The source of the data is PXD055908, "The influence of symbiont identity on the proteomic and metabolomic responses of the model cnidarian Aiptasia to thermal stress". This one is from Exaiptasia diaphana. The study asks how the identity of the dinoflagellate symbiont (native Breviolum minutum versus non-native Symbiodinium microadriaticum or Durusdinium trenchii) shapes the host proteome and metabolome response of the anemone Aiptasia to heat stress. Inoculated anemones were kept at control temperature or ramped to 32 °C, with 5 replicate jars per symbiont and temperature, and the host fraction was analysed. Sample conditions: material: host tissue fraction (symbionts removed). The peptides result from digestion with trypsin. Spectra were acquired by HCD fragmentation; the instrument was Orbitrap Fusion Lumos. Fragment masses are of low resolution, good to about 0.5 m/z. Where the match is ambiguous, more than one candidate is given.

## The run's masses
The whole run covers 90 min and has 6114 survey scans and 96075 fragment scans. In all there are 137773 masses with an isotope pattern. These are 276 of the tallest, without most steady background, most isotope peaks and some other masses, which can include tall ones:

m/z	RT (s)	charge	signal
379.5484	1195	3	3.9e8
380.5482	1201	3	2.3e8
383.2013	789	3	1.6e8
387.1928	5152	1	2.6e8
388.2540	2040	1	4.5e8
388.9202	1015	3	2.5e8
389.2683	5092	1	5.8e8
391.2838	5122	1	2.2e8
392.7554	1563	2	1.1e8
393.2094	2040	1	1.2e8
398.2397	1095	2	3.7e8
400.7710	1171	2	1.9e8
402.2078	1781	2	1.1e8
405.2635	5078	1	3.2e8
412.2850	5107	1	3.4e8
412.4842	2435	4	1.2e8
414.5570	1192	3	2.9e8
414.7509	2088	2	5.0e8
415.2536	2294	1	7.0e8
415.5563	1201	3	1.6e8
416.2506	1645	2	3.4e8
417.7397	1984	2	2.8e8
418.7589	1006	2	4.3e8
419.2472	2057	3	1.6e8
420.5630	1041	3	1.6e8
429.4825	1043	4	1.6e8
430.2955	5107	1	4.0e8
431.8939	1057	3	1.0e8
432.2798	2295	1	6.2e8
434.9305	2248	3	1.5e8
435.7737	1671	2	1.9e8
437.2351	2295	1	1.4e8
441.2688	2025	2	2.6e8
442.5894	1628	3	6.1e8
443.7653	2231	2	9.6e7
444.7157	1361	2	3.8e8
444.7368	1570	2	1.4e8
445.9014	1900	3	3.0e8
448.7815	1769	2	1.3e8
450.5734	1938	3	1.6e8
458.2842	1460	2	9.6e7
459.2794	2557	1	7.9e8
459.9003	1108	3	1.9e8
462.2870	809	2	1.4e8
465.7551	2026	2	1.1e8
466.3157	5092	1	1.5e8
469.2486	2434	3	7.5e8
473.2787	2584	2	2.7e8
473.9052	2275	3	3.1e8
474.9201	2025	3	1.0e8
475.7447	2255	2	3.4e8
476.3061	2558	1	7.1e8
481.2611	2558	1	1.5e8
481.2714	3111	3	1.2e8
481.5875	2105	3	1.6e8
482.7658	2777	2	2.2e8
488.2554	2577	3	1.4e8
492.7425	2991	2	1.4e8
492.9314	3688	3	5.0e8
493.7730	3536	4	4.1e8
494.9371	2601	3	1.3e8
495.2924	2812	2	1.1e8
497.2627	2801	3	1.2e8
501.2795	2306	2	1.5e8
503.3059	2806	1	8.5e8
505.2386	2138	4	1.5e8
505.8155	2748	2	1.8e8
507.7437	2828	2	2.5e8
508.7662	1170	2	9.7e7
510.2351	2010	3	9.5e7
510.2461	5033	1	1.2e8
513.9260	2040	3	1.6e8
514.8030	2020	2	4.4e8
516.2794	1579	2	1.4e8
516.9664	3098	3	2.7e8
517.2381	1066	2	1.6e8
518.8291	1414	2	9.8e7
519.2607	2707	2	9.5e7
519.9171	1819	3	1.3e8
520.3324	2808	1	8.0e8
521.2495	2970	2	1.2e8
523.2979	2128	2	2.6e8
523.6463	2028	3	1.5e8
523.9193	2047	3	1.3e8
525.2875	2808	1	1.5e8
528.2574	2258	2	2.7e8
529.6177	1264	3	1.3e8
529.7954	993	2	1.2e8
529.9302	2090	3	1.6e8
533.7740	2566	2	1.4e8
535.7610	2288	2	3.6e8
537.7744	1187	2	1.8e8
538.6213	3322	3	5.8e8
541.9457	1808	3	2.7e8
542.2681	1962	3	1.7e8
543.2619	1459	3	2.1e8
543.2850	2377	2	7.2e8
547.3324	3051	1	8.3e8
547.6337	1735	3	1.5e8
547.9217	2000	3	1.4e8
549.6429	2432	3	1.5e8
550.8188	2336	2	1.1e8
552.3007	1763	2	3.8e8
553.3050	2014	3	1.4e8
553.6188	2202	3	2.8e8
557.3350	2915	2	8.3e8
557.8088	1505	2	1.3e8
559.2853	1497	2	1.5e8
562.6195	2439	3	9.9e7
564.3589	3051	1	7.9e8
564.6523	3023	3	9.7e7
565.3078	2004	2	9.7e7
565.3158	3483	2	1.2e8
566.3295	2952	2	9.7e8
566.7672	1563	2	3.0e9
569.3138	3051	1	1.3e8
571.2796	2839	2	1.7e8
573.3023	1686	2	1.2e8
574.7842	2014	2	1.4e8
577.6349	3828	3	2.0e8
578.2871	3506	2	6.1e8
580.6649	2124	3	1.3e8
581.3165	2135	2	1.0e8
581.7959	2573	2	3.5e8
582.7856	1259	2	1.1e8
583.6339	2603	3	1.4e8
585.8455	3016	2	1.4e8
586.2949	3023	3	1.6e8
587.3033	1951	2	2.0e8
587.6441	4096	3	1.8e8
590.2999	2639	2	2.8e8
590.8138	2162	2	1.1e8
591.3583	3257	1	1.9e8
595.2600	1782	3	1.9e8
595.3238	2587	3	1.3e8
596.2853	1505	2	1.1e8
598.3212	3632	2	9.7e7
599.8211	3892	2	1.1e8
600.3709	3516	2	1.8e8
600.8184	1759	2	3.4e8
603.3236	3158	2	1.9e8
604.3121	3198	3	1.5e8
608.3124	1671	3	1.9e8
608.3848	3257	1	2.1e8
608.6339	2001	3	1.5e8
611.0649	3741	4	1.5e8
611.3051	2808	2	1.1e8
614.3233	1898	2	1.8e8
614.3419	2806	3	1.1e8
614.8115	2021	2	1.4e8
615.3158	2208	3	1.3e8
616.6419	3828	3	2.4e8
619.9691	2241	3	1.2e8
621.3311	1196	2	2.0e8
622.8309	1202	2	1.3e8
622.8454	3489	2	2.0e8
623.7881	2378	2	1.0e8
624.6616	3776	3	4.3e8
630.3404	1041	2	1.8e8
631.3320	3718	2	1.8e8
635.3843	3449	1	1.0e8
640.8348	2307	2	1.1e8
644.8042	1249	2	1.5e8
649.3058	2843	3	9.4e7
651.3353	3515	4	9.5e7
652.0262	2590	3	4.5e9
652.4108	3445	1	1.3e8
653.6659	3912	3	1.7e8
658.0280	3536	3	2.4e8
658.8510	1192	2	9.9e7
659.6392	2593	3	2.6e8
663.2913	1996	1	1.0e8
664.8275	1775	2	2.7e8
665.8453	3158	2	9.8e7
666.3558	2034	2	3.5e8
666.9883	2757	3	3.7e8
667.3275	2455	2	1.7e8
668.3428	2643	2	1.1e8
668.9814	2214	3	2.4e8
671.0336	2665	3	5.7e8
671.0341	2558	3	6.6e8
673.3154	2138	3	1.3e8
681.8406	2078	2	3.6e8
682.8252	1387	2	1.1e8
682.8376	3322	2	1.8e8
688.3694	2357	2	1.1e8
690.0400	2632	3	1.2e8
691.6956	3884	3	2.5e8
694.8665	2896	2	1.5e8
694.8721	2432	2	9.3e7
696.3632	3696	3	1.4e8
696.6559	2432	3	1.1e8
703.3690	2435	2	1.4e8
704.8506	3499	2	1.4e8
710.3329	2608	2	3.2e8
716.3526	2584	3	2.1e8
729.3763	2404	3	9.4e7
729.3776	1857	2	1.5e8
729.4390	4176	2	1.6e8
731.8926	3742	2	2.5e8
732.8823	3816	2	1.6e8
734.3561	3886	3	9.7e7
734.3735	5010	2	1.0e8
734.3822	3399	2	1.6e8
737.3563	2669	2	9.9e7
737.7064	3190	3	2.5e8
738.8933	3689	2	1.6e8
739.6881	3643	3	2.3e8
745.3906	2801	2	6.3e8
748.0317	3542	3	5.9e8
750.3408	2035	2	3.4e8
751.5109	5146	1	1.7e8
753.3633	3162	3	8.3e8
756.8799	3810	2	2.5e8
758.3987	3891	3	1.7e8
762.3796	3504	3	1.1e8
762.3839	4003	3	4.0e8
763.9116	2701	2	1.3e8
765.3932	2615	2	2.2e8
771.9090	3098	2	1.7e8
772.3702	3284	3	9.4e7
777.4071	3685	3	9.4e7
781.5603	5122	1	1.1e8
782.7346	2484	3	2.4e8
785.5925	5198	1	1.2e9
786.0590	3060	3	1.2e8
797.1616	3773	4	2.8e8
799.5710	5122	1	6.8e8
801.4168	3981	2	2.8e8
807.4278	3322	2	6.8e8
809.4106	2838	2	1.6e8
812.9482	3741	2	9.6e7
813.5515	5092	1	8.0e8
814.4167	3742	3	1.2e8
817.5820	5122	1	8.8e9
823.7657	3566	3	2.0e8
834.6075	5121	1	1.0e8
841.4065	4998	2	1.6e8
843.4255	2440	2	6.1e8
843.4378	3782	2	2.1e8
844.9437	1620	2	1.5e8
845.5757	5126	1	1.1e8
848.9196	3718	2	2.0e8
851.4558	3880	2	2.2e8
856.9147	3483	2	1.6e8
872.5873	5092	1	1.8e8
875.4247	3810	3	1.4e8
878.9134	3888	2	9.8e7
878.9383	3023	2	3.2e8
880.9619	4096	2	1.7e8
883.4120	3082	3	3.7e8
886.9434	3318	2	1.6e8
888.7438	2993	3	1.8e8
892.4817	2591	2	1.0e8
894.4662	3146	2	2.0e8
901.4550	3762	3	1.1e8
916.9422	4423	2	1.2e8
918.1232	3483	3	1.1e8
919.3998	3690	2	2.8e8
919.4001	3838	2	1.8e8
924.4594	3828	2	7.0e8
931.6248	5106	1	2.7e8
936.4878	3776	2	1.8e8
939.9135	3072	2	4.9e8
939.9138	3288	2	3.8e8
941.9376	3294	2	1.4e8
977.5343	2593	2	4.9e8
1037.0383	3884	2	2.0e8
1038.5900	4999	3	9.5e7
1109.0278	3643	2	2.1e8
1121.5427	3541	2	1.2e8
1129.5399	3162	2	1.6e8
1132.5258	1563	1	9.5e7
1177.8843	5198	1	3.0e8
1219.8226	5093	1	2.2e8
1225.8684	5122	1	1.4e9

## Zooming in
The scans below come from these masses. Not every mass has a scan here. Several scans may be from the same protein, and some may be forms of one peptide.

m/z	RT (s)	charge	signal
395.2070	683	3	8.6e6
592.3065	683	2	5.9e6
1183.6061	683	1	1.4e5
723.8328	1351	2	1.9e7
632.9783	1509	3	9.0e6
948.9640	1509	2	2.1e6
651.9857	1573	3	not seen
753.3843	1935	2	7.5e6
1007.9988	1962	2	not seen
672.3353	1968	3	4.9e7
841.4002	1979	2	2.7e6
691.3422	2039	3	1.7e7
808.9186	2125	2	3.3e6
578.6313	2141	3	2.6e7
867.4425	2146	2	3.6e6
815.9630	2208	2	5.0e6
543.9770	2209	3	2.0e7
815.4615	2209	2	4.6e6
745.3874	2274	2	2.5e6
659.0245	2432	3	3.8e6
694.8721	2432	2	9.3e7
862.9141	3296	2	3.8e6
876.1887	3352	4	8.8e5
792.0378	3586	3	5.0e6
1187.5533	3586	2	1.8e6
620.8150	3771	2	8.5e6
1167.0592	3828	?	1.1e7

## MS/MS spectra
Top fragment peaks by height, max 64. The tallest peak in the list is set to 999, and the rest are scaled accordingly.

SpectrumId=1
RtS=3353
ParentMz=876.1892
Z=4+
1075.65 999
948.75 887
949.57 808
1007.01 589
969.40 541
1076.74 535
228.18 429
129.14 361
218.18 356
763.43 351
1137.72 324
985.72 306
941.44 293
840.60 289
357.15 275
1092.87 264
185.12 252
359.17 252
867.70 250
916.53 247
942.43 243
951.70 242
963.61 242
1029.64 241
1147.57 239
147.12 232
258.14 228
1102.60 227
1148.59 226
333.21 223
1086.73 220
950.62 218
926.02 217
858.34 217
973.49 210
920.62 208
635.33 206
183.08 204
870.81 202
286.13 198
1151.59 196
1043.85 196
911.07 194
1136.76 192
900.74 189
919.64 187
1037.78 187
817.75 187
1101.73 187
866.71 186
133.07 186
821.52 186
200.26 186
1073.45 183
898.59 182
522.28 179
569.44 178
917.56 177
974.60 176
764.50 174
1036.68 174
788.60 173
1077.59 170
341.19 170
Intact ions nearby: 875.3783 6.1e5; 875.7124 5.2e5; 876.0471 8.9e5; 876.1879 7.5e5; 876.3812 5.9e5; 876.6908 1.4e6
Sequence: LNEQIEEEEDAKQALQKQM[Oxidation]QSVQTQLLDAK [0.99]
Peak labels: {"129.14": "y1-H2O", "147.12": "y1", "200.26": "a2 or y2-H2O", "218.18": "y2", "228.18": "b2", "333.21": "y3", "357.15": "b3", "788.60": "y7", "870.81": "b15^2", "916.53": "y8", "917.56": "y8 M+1", "926.02": "b16-H2O^2 or y24^3", "973.49": "y17^2", "1037.78": "y18^2", "1101.73": "y19^2", "1102.60": "y10", "1136.76": "b19^2"}

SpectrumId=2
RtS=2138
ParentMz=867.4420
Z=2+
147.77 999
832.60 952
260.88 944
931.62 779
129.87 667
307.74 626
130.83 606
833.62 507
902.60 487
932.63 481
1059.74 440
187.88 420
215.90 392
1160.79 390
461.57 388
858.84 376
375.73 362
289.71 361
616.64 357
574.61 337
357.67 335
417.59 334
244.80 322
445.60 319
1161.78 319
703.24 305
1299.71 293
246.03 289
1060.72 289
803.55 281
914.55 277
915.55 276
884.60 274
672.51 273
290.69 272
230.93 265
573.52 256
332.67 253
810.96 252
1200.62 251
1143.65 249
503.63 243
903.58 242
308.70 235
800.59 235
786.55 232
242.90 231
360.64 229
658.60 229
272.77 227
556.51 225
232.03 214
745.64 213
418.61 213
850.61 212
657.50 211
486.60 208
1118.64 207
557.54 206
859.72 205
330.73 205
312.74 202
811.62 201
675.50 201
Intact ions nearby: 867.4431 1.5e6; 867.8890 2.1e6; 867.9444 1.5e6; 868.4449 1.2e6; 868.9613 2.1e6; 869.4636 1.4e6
Sequence: LTDDETKVSELQDIK [0.99]
Peak labels: {"556.51": "b5-H2O", "616.64": "y5 or b11^2", "657.50": "b6-H2O", "675.50": "b6", "703.24": "y12^2", "745.64": "y6", "786.55": "b7-NH3", "803.55": "b7", "810.96": "y14^2", "832.60": "y7", "833.62": "y7 M+1", "858.84": "p-H2O^2", "884.60": "b8-H2O", "902.60": "b8", "903.58": "b8 M+1", "914.55": "y8-NH3", "931.62": "y8", "932.63": "y8 M+1", "1059.74": "y9", "1060.72": "y9 M+1", "1118.64": "b10", "1160.79": "y10", "1161.78": "y10 M+1"}

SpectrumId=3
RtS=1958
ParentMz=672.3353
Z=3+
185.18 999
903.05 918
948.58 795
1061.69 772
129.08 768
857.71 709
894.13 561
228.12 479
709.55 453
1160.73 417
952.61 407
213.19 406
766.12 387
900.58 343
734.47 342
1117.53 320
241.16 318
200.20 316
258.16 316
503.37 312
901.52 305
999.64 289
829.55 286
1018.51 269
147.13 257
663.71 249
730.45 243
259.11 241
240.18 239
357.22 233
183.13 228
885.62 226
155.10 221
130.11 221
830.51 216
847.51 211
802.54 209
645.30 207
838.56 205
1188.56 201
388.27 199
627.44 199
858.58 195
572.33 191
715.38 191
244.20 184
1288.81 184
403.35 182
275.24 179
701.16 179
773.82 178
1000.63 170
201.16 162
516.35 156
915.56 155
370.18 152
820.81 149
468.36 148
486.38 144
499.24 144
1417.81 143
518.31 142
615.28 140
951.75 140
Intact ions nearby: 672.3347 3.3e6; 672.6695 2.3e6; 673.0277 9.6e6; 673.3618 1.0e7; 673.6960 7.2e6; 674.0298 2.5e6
Compared with scan 1, the neutral mass is about 1486.74 Da lighter. Shared peaks include scan 1's b2, b3 and y1.
Sequence: LNEQIEEEEDAKQALQK [0.98]
Peak labels: {"129.08": "y1-H2O", "147.13": "y1", "200.20": "a2", "228.12": "b2", "275.24": "y2", "357.22": "b3", "370.18": "y3-H2O", "388.27": "y3", "615.28": "b10^2", "645.30": "y11^2", "709.55": "y12^2", "715.38": "y6", "766.12": "y13^2", "885.62": "y15-H2O^2", "951.75": "y16^2", "1288.81": "y11", "1417.81": "y12"}

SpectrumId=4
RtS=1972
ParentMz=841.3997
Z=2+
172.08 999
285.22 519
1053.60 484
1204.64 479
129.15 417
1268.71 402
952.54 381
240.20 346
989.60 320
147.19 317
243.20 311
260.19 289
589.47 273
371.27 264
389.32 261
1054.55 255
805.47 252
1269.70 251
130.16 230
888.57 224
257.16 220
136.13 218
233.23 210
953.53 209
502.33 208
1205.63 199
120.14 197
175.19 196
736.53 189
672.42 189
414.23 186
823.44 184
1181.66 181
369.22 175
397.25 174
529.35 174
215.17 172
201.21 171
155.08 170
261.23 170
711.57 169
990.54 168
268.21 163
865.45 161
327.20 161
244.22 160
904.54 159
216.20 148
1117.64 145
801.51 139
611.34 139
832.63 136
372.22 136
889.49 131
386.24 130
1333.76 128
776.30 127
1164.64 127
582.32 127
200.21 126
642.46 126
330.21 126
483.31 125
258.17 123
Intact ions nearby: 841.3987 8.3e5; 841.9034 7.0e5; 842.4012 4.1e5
Sequence: GNLESQTSEM[Oxidation]SIEIK [0.99]
Peak labels: {"129.15": "y1-H2O", "147.19": "y1", "155.08": "b2-NH3", "172.08": "b2", "243.20": "y2-NH3", "257.16": "a3", "260.19": "y2", "268.21": "b3-NH3", "285.22": "b3", "371.27": "y3-H2O", "386.24": "a4", "389.32": "y3", "397.25": "b4-NH3", "414.23": "b4", "483.31": "b5-H2O", "502.33": "y4", "589.47": "y5", "611.34": "b6-H2O", "736.53": "y6", "832.63": "p-H2O^2", "865.45": "y7", "952.54": "y8", "953.53": "y8 M+1", "1053.60": "y9", "1054.55": "y9 M+1", "1164.64": "y10-NH3", "1181.66": "y10", "1268.71": "y11", "1269.70": "y11 M+1"}

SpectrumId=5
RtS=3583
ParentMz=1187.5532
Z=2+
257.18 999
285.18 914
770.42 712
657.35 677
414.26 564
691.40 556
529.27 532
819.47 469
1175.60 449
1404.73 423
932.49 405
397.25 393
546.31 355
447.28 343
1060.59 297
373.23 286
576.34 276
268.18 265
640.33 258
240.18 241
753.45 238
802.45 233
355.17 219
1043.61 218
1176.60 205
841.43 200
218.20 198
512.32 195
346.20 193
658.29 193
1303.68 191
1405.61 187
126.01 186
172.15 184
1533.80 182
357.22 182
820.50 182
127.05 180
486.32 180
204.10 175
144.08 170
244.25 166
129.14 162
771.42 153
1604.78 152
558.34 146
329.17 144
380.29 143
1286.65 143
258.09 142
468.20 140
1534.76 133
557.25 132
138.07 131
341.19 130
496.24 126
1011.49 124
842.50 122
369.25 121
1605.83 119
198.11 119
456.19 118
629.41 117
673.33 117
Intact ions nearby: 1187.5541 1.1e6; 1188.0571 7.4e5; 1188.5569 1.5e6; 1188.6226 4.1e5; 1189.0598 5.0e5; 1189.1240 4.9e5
Sequence: [Carbamidomethyl]-NLEDQLAETQDQLQDETQAK [0.75]
Peak labels: {"129.14": "y1-H2O", "144.08": "a1", "172.15": "b1", "218.20": "y2", "257.18": "a2", "268.18": "b2-NH3", "285.18": "b2", "346.20": "y3", "397.25": "b3-NH3", "414.26": "b3", "447.28": "y4", "512.32": "b4-NH3", "529.27": "b4", "558.34": "y5-H2O", "576.34": "y5", "629.41": "a5", "640.33": "b5-NH3", "657.35": "b5", "658.29": "b5 M+1", "673.33": "y6-H2O", "691.40": "y6", "753.45": "b6-NH3", "770.42": "b6", "771.42": "b6 M+1", "802.45": "y7-NH3", "819.47": "y7", "820.50": "y7 M+1", "841.43": "b7", "842.50": "b7 M+1", "932.49": "y8", "1043.61": "a9 or y9-NH3", "1060.59": "y9", "1175.60": "y10", "1176.60": "y10 M+1", "1286.65": "y11-NH3 or a11", "1303.68": "y11", "1404.73": "y12", "1405.61": "y12 M+1", "1533.80": "y13", "1534.76": "y13 M+1", "1604.78": "y14", "1605.83": "y14 M+1"}

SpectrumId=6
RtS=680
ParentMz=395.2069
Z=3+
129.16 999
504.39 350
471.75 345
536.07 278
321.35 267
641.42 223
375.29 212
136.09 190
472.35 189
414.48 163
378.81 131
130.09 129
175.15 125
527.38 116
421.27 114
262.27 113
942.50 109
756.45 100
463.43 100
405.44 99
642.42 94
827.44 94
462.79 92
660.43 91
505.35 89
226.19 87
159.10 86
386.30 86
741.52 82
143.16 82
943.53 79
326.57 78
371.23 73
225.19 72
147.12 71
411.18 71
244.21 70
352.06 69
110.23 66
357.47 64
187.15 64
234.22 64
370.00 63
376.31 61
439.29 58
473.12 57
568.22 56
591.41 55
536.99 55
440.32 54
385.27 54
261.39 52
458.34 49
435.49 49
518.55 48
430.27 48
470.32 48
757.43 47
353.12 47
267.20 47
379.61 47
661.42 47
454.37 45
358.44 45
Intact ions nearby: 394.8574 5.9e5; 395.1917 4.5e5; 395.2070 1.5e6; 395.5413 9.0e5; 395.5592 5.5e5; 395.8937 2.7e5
Sequence: LKDADHEISR [0.99]
Peak labels: {"110.23": "imm(H)", "175.15": "y1", "225.19": "b2-NH3", "244.21": "y2-H2O", "262.27": "y2", "321.35": "y5^2", "375.29": "y3", "376.31": "y3 M+1", "378.81": "y6^2", "405.44": "b7^2 or y7-H2O^2", "414.48": "y7^2", "462.79": "y8-H2O^2", "471.75": "y8^2", "504.39": "y4", "536.07": "y9^2", "641.42": "y5", "642.42": "y5 M+1", "756.45": "y6", "757.43": "y6 M+1", "827.44": "y7", "942.50": "y8", "943.53": "y8 M+1"}

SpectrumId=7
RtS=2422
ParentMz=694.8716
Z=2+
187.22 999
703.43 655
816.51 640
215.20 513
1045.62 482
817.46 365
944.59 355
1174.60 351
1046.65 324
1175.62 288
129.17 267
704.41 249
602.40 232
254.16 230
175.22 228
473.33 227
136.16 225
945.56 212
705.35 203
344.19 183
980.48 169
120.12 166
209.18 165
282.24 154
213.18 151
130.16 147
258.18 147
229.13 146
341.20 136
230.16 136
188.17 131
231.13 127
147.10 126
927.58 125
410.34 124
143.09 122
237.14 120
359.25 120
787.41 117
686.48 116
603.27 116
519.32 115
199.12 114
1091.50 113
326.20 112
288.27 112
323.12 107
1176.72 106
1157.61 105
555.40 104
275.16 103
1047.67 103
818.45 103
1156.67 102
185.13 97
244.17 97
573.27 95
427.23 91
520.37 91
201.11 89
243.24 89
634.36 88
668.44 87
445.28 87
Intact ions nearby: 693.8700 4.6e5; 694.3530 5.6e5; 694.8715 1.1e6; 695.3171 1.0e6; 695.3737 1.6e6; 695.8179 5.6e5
Sequence: TLETQLTEANIR [0.99]
Peak labels: {"175.22": "y1", "187.22": "a2", "215.20": "b2", "288.27": "y2", "326.20": "b3-H2O", "344.19": "b3", "427.23": "b4-H2O", "445.28": "b4", "473.33": "y4", "555.40": "b5-H2O", "573.27": "b5", "602.40": "y5", "603.27": "y5 M+1", "668.44": "b6-H2O", "703.43": "y6", "704.41": "y6 M+1", "787.41": "b7", "816.51": "y7", "817.46": "y7 M+1", "927.58": "y8-NH3", "944.59": "y8", "945.56": "y8 M+1", "1045.62": "y9", "1046.65": "y9 M+1", "1156.67": "y10-H2O", "1157.61": "y10-NH3", "1174.60": "y10", "1175.62": "y10 M+1"}

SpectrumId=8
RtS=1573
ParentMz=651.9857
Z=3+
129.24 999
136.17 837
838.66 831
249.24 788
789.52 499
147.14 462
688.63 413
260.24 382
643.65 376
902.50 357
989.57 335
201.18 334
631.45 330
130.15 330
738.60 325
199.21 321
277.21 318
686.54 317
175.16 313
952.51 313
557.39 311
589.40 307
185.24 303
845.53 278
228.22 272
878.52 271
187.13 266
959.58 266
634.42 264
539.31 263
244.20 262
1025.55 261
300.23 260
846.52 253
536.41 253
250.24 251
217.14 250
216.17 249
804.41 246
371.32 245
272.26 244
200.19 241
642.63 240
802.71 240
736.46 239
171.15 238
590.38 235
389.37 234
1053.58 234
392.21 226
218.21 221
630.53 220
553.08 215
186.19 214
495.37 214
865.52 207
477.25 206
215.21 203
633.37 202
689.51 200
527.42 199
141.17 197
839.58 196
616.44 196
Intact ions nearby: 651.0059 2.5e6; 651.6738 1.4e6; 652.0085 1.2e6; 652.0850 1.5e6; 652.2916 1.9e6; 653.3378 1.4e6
Sequence: no peptide assigned

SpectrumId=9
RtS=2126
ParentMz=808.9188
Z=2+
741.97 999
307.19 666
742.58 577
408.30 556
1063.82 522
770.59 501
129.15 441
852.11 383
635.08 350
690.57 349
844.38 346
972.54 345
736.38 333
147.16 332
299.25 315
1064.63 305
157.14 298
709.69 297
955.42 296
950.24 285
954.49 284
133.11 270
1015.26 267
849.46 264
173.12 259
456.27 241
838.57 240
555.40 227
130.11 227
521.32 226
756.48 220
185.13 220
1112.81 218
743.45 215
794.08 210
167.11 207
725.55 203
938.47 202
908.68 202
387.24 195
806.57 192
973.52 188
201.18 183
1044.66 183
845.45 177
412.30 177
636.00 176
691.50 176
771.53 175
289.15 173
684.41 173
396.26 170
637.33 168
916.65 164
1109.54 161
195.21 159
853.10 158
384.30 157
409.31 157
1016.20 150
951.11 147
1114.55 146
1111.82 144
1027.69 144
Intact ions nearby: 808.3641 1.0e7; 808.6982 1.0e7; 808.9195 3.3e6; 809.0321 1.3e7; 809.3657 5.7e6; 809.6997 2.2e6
Sequence: [Gln->pyro-Glu]-QM[Oxidation]QSVQTQLLDAKK [0.50]
Peak labels: {"129.15": "y1-H2O", "147.16": "y1", "387.24": "b3", "408.30": "y7^2", "456.27": "b4-H2O", "684.41": "b6-NH3", "916.65": "y8", "1044.66": "y9"}

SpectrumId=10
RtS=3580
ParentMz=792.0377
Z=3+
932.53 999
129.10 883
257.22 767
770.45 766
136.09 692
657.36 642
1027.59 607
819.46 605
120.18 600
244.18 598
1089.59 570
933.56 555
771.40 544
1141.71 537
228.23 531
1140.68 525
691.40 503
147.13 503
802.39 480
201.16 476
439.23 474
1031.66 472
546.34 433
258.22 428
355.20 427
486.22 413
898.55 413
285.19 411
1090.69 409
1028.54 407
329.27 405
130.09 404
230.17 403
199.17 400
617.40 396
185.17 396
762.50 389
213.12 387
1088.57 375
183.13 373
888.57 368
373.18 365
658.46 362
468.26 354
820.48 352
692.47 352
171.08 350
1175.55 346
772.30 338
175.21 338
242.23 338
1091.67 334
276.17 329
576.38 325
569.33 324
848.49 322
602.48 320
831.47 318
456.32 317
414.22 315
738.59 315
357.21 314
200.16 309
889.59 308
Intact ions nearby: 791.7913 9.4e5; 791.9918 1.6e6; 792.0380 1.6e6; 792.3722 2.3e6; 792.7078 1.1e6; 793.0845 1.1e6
Sequence: [Carbamidomethyl]-NLEDQLAETQDQLQDETQAK [0.60] or NLE[Carbamidomethyl]DQLAETQDQLQDETQAK [0.05]
Peak labels under the best match: {"147.13": "y1", "257.22": "a2", "285.19": "b2", "414.22": "b3", "576.38": "y5", "657.36": "b5", "658.46": "b5 M+1", "691.40": "y6", "770.45": "b6", "819.46": "y7", "820.48": "y7 M+1", "932.53": "y8", "933.56": "y8 M+1", "1175.55": "y10"}

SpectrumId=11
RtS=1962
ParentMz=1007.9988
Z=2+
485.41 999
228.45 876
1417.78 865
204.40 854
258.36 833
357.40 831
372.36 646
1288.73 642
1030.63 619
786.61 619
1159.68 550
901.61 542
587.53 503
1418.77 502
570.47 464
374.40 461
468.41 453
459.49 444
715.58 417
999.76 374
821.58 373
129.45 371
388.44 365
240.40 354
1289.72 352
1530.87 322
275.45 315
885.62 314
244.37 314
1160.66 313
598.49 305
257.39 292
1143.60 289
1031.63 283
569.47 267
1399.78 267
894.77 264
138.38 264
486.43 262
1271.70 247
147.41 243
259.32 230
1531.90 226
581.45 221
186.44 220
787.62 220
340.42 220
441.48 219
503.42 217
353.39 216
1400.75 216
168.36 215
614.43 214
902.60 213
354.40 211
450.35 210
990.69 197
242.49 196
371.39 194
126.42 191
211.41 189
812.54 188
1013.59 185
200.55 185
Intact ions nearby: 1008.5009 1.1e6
Same neutral mass as scan 3, at another charge and at about the same time. Shared peaks include scan 3's b3, y1, y2, y3, y6, y11 and y12.
Sequence: LNEQIEEEEDAKQALQK [0.99]
Peak labels: {"147.41": "y1", "275.45": "y2", "357.40": "b3", "371.39": "y3-NH3", "388.44": "y3", "441.48": "y4-H2O", "459.49": "y4", "468.41": "b4-NH3", "485.41": "b4", "486.43": "b4 M+1", "569.47": "y5-H2O", "570.47": "a5 or y5-NH3", "581.45": "b5-NH3", "587.53": "y5", "598.49": "b5", "715.58": "y6", "786.61": "y7", "787.62": "y7 M+1", "894.77": "y15^2", "901.61": "y8", "902.60": "y8 M+1", "1013.59": "y9-NH3", "1030.63": "y9", "1031.63": "y9 M+1", "1159.68": "y10", "1160.66": "y10 M+1", "1271.70": "y11-NH3", "1288.73": "y11", "1289.72": "y11 M+1", "1399.78": "y12-H2O", "1400.75": "y12-H2O M+1", "1417.78": "y12", "1418.77": "y12 M+1", "1530.87": "y13", "1531.90": "y13 M+1"}

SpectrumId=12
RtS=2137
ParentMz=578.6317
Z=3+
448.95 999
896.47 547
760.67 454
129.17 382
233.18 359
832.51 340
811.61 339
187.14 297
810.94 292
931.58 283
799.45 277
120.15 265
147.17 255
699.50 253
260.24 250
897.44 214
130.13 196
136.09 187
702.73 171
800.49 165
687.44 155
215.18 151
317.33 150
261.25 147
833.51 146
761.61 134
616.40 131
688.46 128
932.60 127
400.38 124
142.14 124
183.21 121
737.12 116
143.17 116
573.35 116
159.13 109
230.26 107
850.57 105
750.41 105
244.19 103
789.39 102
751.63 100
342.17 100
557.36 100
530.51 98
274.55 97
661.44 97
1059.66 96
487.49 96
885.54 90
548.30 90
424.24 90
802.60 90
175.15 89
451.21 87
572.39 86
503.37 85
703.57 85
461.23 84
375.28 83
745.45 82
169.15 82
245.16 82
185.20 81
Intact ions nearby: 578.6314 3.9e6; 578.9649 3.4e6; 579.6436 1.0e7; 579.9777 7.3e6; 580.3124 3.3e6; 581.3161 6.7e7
Same neutral mass as scan 2, in a different charge state and at about the same time. The peaks in common include that scan's y6, y7, y8, y9 and y14^2.
Sequence: LTDDETKVSELQDIK [0.99]
Peak labels: {"129.17": "y1-H2O", "147.17": "y1", "187.14": "a2", "215.18": "b2", "260.24": "y2", "375.28": "y3", "503.37": "y4", "530.51": "y9^2", "616.40": "y5", "745.45": "y6", "760.67": "y13^2", "810.94": "y14^2", "832.51": "y7", "833.51": "y7 M+1", "931.58": "y8", "932.60": "y8 M+1", "1059.66": "y9"}

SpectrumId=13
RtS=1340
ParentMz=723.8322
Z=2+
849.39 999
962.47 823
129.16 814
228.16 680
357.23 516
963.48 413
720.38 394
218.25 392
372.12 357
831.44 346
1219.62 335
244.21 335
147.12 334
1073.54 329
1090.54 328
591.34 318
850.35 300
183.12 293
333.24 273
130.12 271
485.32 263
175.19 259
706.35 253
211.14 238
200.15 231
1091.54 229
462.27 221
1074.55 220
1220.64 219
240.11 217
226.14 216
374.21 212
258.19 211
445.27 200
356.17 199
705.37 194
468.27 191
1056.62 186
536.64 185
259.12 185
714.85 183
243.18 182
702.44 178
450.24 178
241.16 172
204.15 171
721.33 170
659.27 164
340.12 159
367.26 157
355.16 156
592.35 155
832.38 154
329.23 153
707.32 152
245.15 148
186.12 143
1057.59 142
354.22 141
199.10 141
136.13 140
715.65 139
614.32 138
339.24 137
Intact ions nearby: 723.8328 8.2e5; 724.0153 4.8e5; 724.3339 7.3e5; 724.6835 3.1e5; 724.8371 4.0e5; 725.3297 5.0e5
Relative to scan 11, this peptide measures about 568.33 Da lighter. Shared peaks include scan 11's b3, b4 and y1. Moved by the same mass: scan 11's y7 to 218.25 (y2 here), y8 to 333.24 (y3 here), y9 to 462.27 (y4 here), y10 to 591.34 (y5 here), y11 to 720.38 (y6 here).
Sequence: LNEQIEEEEDAK [0.99]
Peak labels: {"129.16": "y1-H2O", "147.12": "y1", "200.15": "a2 or y2-H2O", "211.14": "b2-NH3", "218.25": "y2", "228.16": "b2", "329.23": "a3", "333.24": "y3", "339.24": "b3-H2O", "340.12": "b3-NH3", "357.23": "b3", "445.27": "y4-NH3", "462.27": "y4", "468.27": "b4-NH3", "485.32": "b4", "591.34": "y5", "592.35": "y5 M+1", "714.85": "p-H2O^2", "720.38": "y6", "721.33": "y6 M+1", "849.39": "y7", "850.35": "y7 M+1", "962.47": "y8", "963.48": "y8 M+1", "1073.54": "y9-NH3", "1074.55": "y9-NH3 M+1", "1090.54": "y9", "1091.54": "y9 M+1", "1219.62": "y10", "1220.64": "y10 M+1"}

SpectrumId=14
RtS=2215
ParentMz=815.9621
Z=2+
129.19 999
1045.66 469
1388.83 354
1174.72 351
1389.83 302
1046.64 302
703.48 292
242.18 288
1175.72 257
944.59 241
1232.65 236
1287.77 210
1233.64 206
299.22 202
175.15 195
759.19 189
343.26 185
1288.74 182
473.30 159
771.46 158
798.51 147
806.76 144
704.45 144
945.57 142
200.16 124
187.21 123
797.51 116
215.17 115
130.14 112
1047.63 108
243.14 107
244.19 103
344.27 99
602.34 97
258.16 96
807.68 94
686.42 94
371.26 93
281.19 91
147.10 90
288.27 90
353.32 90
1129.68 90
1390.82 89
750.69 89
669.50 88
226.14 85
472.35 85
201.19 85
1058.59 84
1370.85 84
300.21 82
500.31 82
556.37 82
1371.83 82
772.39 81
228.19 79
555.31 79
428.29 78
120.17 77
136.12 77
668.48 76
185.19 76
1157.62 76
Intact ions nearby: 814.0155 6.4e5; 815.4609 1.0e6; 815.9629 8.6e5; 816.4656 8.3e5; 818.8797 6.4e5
Sequence: IKTLETQLTEANIR via the M+1 peak [0.99]
Peak labels: {"175.15": "y1", "242.18": "b2", "288.27": "y2", "343.26": "b3", "428.29": "a4", "473.30": "y4", "602.34": "y5", "668.48": "b6-H2O", "669.50": "b6-NH3", "686.42": "b6 or y6-NH3", "703.48": "y6", "704.45": "y6 M+1", "759.19": "y13^2", "797.51": "b7-NH3", "798.51": "y7-H2O", "806.76": "p-H2O^2", "944.59": "y8", "945.57": "y8 M+1", "1045.66": "y9", "1046.64": "y9 M+1", "1129.68": "a10", "1174.72": "y10", "1175.72": "y10 M+1", "1287.77": "y11", "1288.74": "y11 M+1", "1370.85": "y12-H2O", "1388.83": "y12", "1389.83": "y12 M+1"}

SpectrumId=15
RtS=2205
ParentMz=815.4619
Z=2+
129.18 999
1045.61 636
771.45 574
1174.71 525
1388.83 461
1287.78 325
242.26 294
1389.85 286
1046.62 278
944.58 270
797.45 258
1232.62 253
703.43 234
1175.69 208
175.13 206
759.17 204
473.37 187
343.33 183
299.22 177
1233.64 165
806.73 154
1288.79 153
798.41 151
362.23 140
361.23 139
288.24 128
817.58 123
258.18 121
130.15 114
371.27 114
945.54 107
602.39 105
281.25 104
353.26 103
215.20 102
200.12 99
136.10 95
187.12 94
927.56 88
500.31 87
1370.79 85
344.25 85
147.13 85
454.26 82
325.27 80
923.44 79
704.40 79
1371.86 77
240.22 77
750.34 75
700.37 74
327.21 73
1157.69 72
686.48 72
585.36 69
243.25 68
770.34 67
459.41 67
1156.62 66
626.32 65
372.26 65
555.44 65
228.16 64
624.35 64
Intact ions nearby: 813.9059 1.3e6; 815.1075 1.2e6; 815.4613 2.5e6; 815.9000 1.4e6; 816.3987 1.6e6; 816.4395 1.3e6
Compared with scan 7, the neutral mass is about 241.18 Da heavier. Recurring here: that scan's y1, y2, y4, y5, y6, y8, y9 and y10. Moved by the same mass: that scan's b4 to 686.48 (b6 here).
Sequence: IKTLETQLTEANIR [0.99]
Peak labels: {"175.13": "y1", "242.26": "b2", "288.24": "y2", "325.27": "b3-H2O", "343.33": "b3", "473.37": "y4", "602.39": "y5", "686.48": "b6", "703.43": "y6", "704.40": "y6 M+1", "759.17": "y13^2", "797.45": "b7-NH3", "798.41": "b7-NH3 M+1", "806.73": "p-H2O^2", "927.56": "b8 or y8-NH3", "944.58": "y8", "945.54": "y8 M+1", "1045.61": "y9", "1046.62": "y9 M+1", "1156.62": "y10-H2O", "1174.71": "y10", "1175.69": "y10 M+1", "1287.78": "y11", "1288.79": "y11 M+1", "1370.79": "y12-H2O", "1388.83": "y12", "1389.85": "y12 M+1"}

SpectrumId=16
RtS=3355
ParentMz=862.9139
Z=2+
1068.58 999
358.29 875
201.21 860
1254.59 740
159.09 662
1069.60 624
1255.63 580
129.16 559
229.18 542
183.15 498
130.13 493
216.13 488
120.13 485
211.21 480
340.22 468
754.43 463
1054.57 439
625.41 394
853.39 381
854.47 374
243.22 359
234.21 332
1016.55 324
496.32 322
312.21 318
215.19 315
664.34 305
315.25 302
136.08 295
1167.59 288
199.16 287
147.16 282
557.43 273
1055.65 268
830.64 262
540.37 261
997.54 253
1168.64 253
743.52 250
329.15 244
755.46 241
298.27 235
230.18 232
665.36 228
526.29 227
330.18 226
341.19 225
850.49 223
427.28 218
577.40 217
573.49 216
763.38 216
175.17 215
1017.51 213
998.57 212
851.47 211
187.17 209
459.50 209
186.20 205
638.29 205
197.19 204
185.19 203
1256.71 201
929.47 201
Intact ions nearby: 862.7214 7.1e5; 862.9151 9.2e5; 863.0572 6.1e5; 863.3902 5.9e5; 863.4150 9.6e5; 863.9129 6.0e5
Sequence: EVEISVSQVEEFDSK [0.99]
Peak labels: {"120.13": "imm(F)", "129.16": "y1-H2O", "147.16": "y1", "201.21": "a2", "211.21": "b2-H2O", "229.18": "b2", "234.21": "y2", "340.22": "b3-H2O", "358.29": "b3", "427.28": "y7^2", "496.32": "y4", "540.37": "b5-H2O", "625.41": "y5", "754.43": "y6", "755.46": "y6 M+1", "853.39": "y7", "1068.58": "y9", "1069.60": "y9 M+1", "1167.59": "y10", "1168.64": "y10 M+1", "1254.59": "y11", "1255.63": "y11 M+1"}

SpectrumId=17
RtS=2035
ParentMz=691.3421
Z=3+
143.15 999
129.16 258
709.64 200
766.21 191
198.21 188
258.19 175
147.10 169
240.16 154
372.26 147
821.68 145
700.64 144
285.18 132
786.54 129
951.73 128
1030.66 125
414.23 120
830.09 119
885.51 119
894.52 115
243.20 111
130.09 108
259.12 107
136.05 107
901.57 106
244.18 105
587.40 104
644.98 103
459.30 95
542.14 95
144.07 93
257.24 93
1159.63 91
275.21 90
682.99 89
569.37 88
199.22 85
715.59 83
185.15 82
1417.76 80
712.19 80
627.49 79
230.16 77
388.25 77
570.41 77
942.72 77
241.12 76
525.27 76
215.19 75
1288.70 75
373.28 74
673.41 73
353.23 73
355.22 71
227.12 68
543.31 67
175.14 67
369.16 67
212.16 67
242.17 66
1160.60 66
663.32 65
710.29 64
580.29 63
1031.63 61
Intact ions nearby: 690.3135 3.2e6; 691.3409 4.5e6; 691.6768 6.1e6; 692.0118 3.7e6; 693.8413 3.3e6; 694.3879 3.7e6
Compared with scan 3, the neutral mass is about 57.02 Da heavier. Recurring here: that scan's y3, y6, y11, y11^2, y12, y12^2, y13^2 and y16^2. Shifted by that mass: that scan's b2 to 285.18, b3 to 414.23.
Sequence: [Carbamidomethyl]-LNEQIEEEEDAKQALQK [0.85]
Peak labels: {"129.16": "y1-H2O", "143.15": "a1", "147.10": "y1", "230.16": "y4^2", "257.24": "a2 or y2-H2O", "258.19": "y2-NH3", "275.21": "y2", "285.18": "b2", "388.25": "y3", "414.23": "b3", "459.30": "y4", "525.27": "b4-NH3", "569.37": "y5-H2O", "580.29": "y10^2", "587.40": "y5", "644.98": "y11^2", "709.64": "y12^2", "715.59": "y6", "766.21": "y13^2", "786.54": "y7", "830.09": "y14^2", "885.51": "a7 or y15-H2O^2", "894.52": "y15^2", "901.57": "y8", "942.72": "y16-H2O^2", "951.73": "y16^2", "1030.66": "y9", "1031.63": "y9 M+1", "1159.63": "y10", "1160.60": "y10 M+1", "1288.70": "y11", "1417.76": "y12"}

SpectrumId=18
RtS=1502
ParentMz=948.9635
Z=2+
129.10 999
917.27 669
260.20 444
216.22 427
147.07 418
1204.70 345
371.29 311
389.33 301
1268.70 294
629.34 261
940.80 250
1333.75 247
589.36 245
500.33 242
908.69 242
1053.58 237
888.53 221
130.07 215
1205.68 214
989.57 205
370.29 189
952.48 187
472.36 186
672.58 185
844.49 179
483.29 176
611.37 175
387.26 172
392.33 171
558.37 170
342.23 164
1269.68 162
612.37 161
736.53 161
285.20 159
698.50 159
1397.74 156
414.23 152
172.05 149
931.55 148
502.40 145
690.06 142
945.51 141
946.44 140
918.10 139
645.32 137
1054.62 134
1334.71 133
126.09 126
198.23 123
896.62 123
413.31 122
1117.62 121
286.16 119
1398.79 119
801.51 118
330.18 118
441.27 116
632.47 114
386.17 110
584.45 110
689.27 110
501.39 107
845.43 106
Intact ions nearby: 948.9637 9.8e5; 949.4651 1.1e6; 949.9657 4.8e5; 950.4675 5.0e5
Compared with scan 4, the neutral mass is about 215.13 Da heavier. Recurring here: that scan's y2, y3, y4, y5, y6, y8, y9 and y11. Moved by the same mass: scan 4's b2 to 387.26 (b4 here), b3 to 500.33 (b5 here), b4 to 629.34 (b6 here).
Sequence: SKGNLESQTSEM[Oxidation]SIEIK [0.99]
Peak labels: {"129.10": "y1-H2O", "147.07": "y1", "198.23": "b2-H2O", "216.22": "b2", "260.20": "y2", "370.29": "b4-NH3", "371.29": "y3-H2O", "387.26": "b4", "389.33": "y3", "472.36": "a5", "483.29": "b5-NH3", "500.33": "b5", "501.39": "b5 M+1", "502.40": "y4", "589.36": "y5", "611.37": "b6-H2O", "629.34": "b6", "698.50": "b13^2 or b7-H2O", "736.53": "y6", "844.49": "b8", "845.43": "b8 M+1", "945.51": "b9", "952.48": "y8", "1053.58": "y9", "1054.62": "y9 M+1", "1268.70": "y11", "1269.68": "y11 M+1", "1397.74": "y12", "1398.79": "y12 M+1"}

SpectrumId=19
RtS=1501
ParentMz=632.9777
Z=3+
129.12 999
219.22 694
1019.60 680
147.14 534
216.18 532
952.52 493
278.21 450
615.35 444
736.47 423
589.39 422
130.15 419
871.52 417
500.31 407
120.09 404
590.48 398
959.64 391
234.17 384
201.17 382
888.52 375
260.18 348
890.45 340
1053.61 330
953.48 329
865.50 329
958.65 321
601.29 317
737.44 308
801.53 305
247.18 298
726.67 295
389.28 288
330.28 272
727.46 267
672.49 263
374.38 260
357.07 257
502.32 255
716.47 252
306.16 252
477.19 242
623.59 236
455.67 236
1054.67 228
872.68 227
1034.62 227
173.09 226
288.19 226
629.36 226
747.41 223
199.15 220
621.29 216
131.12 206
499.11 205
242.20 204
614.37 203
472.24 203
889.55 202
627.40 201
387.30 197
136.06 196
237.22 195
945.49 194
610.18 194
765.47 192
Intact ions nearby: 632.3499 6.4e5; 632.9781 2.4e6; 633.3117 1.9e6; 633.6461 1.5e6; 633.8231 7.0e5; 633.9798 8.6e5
Same neutral mass as scan 18, in a different charge state and at about the same time. Shared peaks include that scan's y1, y2, y3, y4, y5, y6, y8 and y9.
Sequence: SKGNLESQTSEM[Oxidation]SIEIK [0.99]
Peak labels: {"129.12": "y1-H2O", "147.14": "y1", "199.15": "b2-NH3", "216.18": "b2", "242.20": "y2-H2O", "260.18": "y2", "387.30": "b4", "389.28": "y3", "477.19": "y8^2", "500.31": "b5", "502.32": "y4", "589.39": "y5", "627.40": "p-H2O^3", "629.36": "b6", "716.47": "b7", "736.47": "y6", "865.50": "y7", "945.49": "b9", "952.52": "y8", "953.48": "y8 M+1", "1053.61": "y9", "1054.67": "y9 M+1"}

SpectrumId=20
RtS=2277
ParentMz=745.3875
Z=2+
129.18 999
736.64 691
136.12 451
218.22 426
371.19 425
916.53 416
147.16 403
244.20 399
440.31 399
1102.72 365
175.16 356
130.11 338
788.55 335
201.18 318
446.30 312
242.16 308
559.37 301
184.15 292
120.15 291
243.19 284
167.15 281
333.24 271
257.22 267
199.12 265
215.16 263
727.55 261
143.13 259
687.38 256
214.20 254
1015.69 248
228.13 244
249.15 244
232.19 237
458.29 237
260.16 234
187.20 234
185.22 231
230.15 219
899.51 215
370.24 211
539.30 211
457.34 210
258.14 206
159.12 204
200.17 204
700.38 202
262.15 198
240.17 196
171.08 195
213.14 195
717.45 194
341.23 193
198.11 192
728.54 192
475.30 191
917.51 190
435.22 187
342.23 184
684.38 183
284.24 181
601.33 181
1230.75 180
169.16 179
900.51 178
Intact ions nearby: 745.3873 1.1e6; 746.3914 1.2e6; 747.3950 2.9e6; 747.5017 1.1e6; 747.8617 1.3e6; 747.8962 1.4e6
Against scan 1, this peptide measures about 2011.97 Da lighter. The peaks in common include scan 1's y1, y2, y3, y7, y8 and y10.
Sequence: QMQSVQTQLLDAK [0.99]
Peak labels: {"129.18": "y1-H2O", "147.16": "y1", "201.18": "y2-NH3", "218.22": "y2", "232.19": "a2", "242.16": "b2-H2O", "260.16": "b2", "333.24": "y3", "370.24": "b3-H2O", "371.19": "b3-NH3", "446.30": "y4", "458.29": "b4-NH3", "475.30": "b4", "559.37": "y5", "684.38": "b6-H2O", "687.38": "y6", "736.64": "p-H2O^2", "788.55": "y7", "899.51": "y8-NH3", "916.53": "y8", "917.51": "y8 M+1", "1015.69": "y9", "1102.72": "y10", "1230.75": "y11"}

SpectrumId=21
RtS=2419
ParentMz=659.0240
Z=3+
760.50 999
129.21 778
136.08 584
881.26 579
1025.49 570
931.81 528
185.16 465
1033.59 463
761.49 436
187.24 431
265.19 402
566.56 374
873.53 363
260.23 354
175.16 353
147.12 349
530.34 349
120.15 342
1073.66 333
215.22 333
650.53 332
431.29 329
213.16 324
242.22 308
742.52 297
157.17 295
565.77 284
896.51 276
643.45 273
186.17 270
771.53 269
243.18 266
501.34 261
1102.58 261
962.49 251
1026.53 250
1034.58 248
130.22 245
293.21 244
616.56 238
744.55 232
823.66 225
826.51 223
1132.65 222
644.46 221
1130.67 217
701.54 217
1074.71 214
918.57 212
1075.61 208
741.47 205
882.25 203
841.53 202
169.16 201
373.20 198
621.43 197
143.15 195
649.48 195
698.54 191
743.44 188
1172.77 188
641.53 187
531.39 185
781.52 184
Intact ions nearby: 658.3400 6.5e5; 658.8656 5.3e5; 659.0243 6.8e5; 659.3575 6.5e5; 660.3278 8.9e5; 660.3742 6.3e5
Against scan 12, the neutral mass is about 241.18 Da heavier. Shared peaks include that scan's b2, y1 and y2. Shifted by that mass, divided by the ion's charge: scan 12's y4 to 744.55 (y6 here), y7 to 1073.66 (y9 here), y8 to 1172.77 (y10 here), y13^2 to 881.26 (y15^2 here), y14^2 to 931.81 (y16^2 here).
Sequence: LTDDETKVSELQDIKLK [0.98]
Peak labels: {"129.21": "y1-H2O", "147.12": "y1", "187.24": "a2", "215.22": "b2", "242.22": "y2-H2O", "260.23": "y2", "501.34": "y4", "616.56": "y5 or b11^2", "621.43": "y16^3", "701.54": "y12^2", "744.55": "y6", "823.66": "y14^2", "881.26": "y15^2", "931.81": "y16^2", "1073.66": "y9", "1074.71": "y9 M+1", "1172.77": "y10"}

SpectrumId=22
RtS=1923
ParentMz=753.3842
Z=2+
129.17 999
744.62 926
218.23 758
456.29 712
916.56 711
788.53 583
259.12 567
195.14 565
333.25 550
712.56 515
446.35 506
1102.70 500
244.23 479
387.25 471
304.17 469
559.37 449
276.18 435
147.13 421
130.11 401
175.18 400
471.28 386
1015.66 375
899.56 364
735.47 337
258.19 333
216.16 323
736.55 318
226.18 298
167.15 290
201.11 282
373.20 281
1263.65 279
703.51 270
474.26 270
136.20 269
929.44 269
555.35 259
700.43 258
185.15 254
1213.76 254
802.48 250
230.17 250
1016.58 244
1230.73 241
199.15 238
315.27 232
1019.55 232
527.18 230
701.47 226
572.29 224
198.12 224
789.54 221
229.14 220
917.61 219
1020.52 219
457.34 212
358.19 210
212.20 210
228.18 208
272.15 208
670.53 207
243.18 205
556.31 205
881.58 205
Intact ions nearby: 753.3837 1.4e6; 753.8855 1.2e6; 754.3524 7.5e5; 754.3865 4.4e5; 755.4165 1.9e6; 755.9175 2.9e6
Against scan 20, this peptide measures about 15.99 Da heavier. Recurring here: scan 20's y3, y4, y5, y7, y8, y9, y10 and y11. Shifted by that mass: scan 20's b2 to 276.18.
Sequence: QM[Oxidation]QSVQTQLLDAK [0.99]
Peak labels: {"129.17": "y1-H2O", "147.13": "y1", "201.11": "y2-NH3", "218.23": "y2", "258.19": "b2-H2O", "259.12": "b2-NH3", "276.18": "b2", "315.27": "y3-H2O", "333.25": "y3", "387.25": "b3-NH3", "446.35": "y4", "474.26": "b4-NH3", "559.37": "y5", "572.29": "b5-H2O", "670.53": "y6-NH3", "700.43": "b6-H2O", "744.62": "p-H2O^2", "788.53": "y7", "789.54": "y7 M+1", "802.48": "b7-NH3", "916.56": "y8", "917.61": "y8 M+1", "929.44": "b8-H2O", "1015.66": "y9", "1016.58": "y9 M+1", "1102.70": "y10", "1213.76": "y11-NH3", "1230.73": "y11"}

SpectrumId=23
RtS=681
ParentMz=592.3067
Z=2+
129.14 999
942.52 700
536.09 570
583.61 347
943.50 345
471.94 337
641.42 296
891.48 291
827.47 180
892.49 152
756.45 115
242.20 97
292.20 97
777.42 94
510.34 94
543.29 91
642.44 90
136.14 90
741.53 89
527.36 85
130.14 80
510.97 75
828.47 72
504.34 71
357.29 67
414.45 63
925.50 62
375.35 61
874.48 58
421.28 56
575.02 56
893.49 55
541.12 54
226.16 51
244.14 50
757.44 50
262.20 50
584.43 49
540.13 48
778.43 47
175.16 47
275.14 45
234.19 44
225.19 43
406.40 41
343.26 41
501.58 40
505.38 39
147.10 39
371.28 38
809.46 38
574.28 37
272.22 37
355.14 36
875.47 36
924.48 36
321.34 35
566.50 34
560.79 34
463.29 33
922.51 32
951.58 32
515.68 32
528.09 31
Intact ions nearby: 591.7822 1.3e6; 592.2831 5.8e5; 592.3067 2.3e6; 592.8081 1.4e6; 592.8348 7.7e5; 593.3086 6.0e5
Same neutral mass as scan 6, in a different charge state and at about the same time. The peaks in common include scan 6's y3, y4, y5, y6, y7, y8, y8^2 and y9^2.
Sequence: LKDADHEISR [0.99]
Peak labels: {"175.16": "y1", "225.19": "b2-NH3", "242.20": "b2", "262.20": "y2", "375.35": "y3", "471.94": "y8^2", "504.34": "y4", "536.09": "y9^2", "543.29": "b5", "583.61": "p-H2O^2", "641.42": "y5", "642.44": "y5 M+1", "756.45": "y6", "757.44": "y6 M+1", "827.47": "y7", "828.47": "y7 M+1", "922.51": "b8", "924.48": "y8-H2O", "925.50": "y8-NH3", "942.52": "y8", "943.50": "y8 M+1"}

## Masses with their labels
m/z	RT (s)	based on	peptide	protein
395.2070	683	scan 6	LKDADHEISR	Uncharacterized protein (A0A913XA20)
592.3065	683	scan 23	LKDADHEISR	Uncharacterized protein (A0A913XA20)
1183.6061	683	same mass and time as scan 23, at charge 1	LKDADHEISR	Uncharacterized protein (A0A913XA20)
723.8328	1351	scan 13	LNEQIEEEEDAK	Uncharacterized protein (A0A913XA20)
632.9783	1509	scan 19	SKGNLESQTSEM[Oxidation]SIEIK	Uncharacterized protein (A0A913XA20)
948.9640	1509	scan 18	SKGNLESQTSEM[Oxidation]SIEIK	Uncharacterized protein (A0A913XA20)
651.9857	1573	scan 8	unknown	-
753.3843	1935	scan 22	QM[Oxidation]QSVQTQLLDAK	Uncharacterized protein (A0A913XA20)
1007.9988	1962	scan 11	LNEQIEEEEDAKQALQK	Uncharacterized protein (A0A913XA20)
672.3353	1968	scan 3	LNEQIEEEEDAKQALQK	Uncharacterized protein (A0A913XA20)
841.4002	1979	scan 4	GNLESQTSEM[Oxidation]SIEIK	Uncharacterized protein (A0A913XA20)
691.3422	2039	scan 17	[Carbamidomethyl]-LNEQIEEEEDAKQALQK	Uncharacterized protein (A0A913XA20)
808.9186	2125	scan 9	[Gln->pyro-Glu]-QM[Oxidation]QSVQTQLLDAKK (only a guess)	Uncharacterized protein (A0A913XA20), if the peptide is right
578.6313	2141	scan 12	LTDDETKVSELQDIK	Uncharacterized protein (A0A913XA20)
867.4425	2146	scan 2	LTDDETKVSELQDIK	Uncharacterized protein (A0A913XA20)
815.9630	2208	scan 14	IKTLETQLTEANIR via the M+1 peak	Uncharacterized protein (A0A913XA20)
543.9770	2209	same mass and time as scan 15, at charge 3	IKTLETQLTEANIR	Uncharacterized protein (A0A913XA20)
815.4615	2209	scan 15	IKTLETQLTEANIR	Uncharacterized protein (A0A913XA20)
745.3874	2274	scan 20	QMQSVQTQLLDAK	Uncharacterized protein (A0A913XA20)
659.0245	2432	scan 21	LTDDETKVSELQDIKLK	Uncharacterized protein (A0A913XA20)
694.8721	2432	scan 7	TLETQLTEANIR	Uncharacterized protein (A0A913XA20)
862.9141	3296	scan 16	EVEISVSQVEEFDSK	Uncharacterized protein (A0A913XA20)
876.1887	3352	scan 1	LNEQIEEEEDAKQALQKQM[Oxidation]QSVQTQLLDAK	Uncharacterized protein (A0A913XA20)
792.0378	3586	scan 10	[Carbamidomethyl]-NLEDQLAETQDQLQDETQAK (uncertain)	Uncharacterized protein (A0A913XA20), if the peptide is right
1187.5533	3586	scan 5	[Carbamidomethyl]-NLEDQLAETQDQLQDETQAK (uncertain)	Uncharacterized protein (A0A913XA20), if the peptide is right
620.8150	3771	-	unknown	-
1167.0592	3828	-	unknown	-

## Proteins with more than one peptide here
- Scans 1, 2, 3, 4, 6, 7, 11, 12, 13, 14, 15, 16, 17, 18, 19, 20, 21, 22 and 23: 12 peptides of Uncharacterized protein (A0A913XA20). These scans cover residues 1221-1237, 1250-1280, 1284-1298 and 1334-1373 of its 1966 residues. Scans 5, 9 and 10 may belong here too.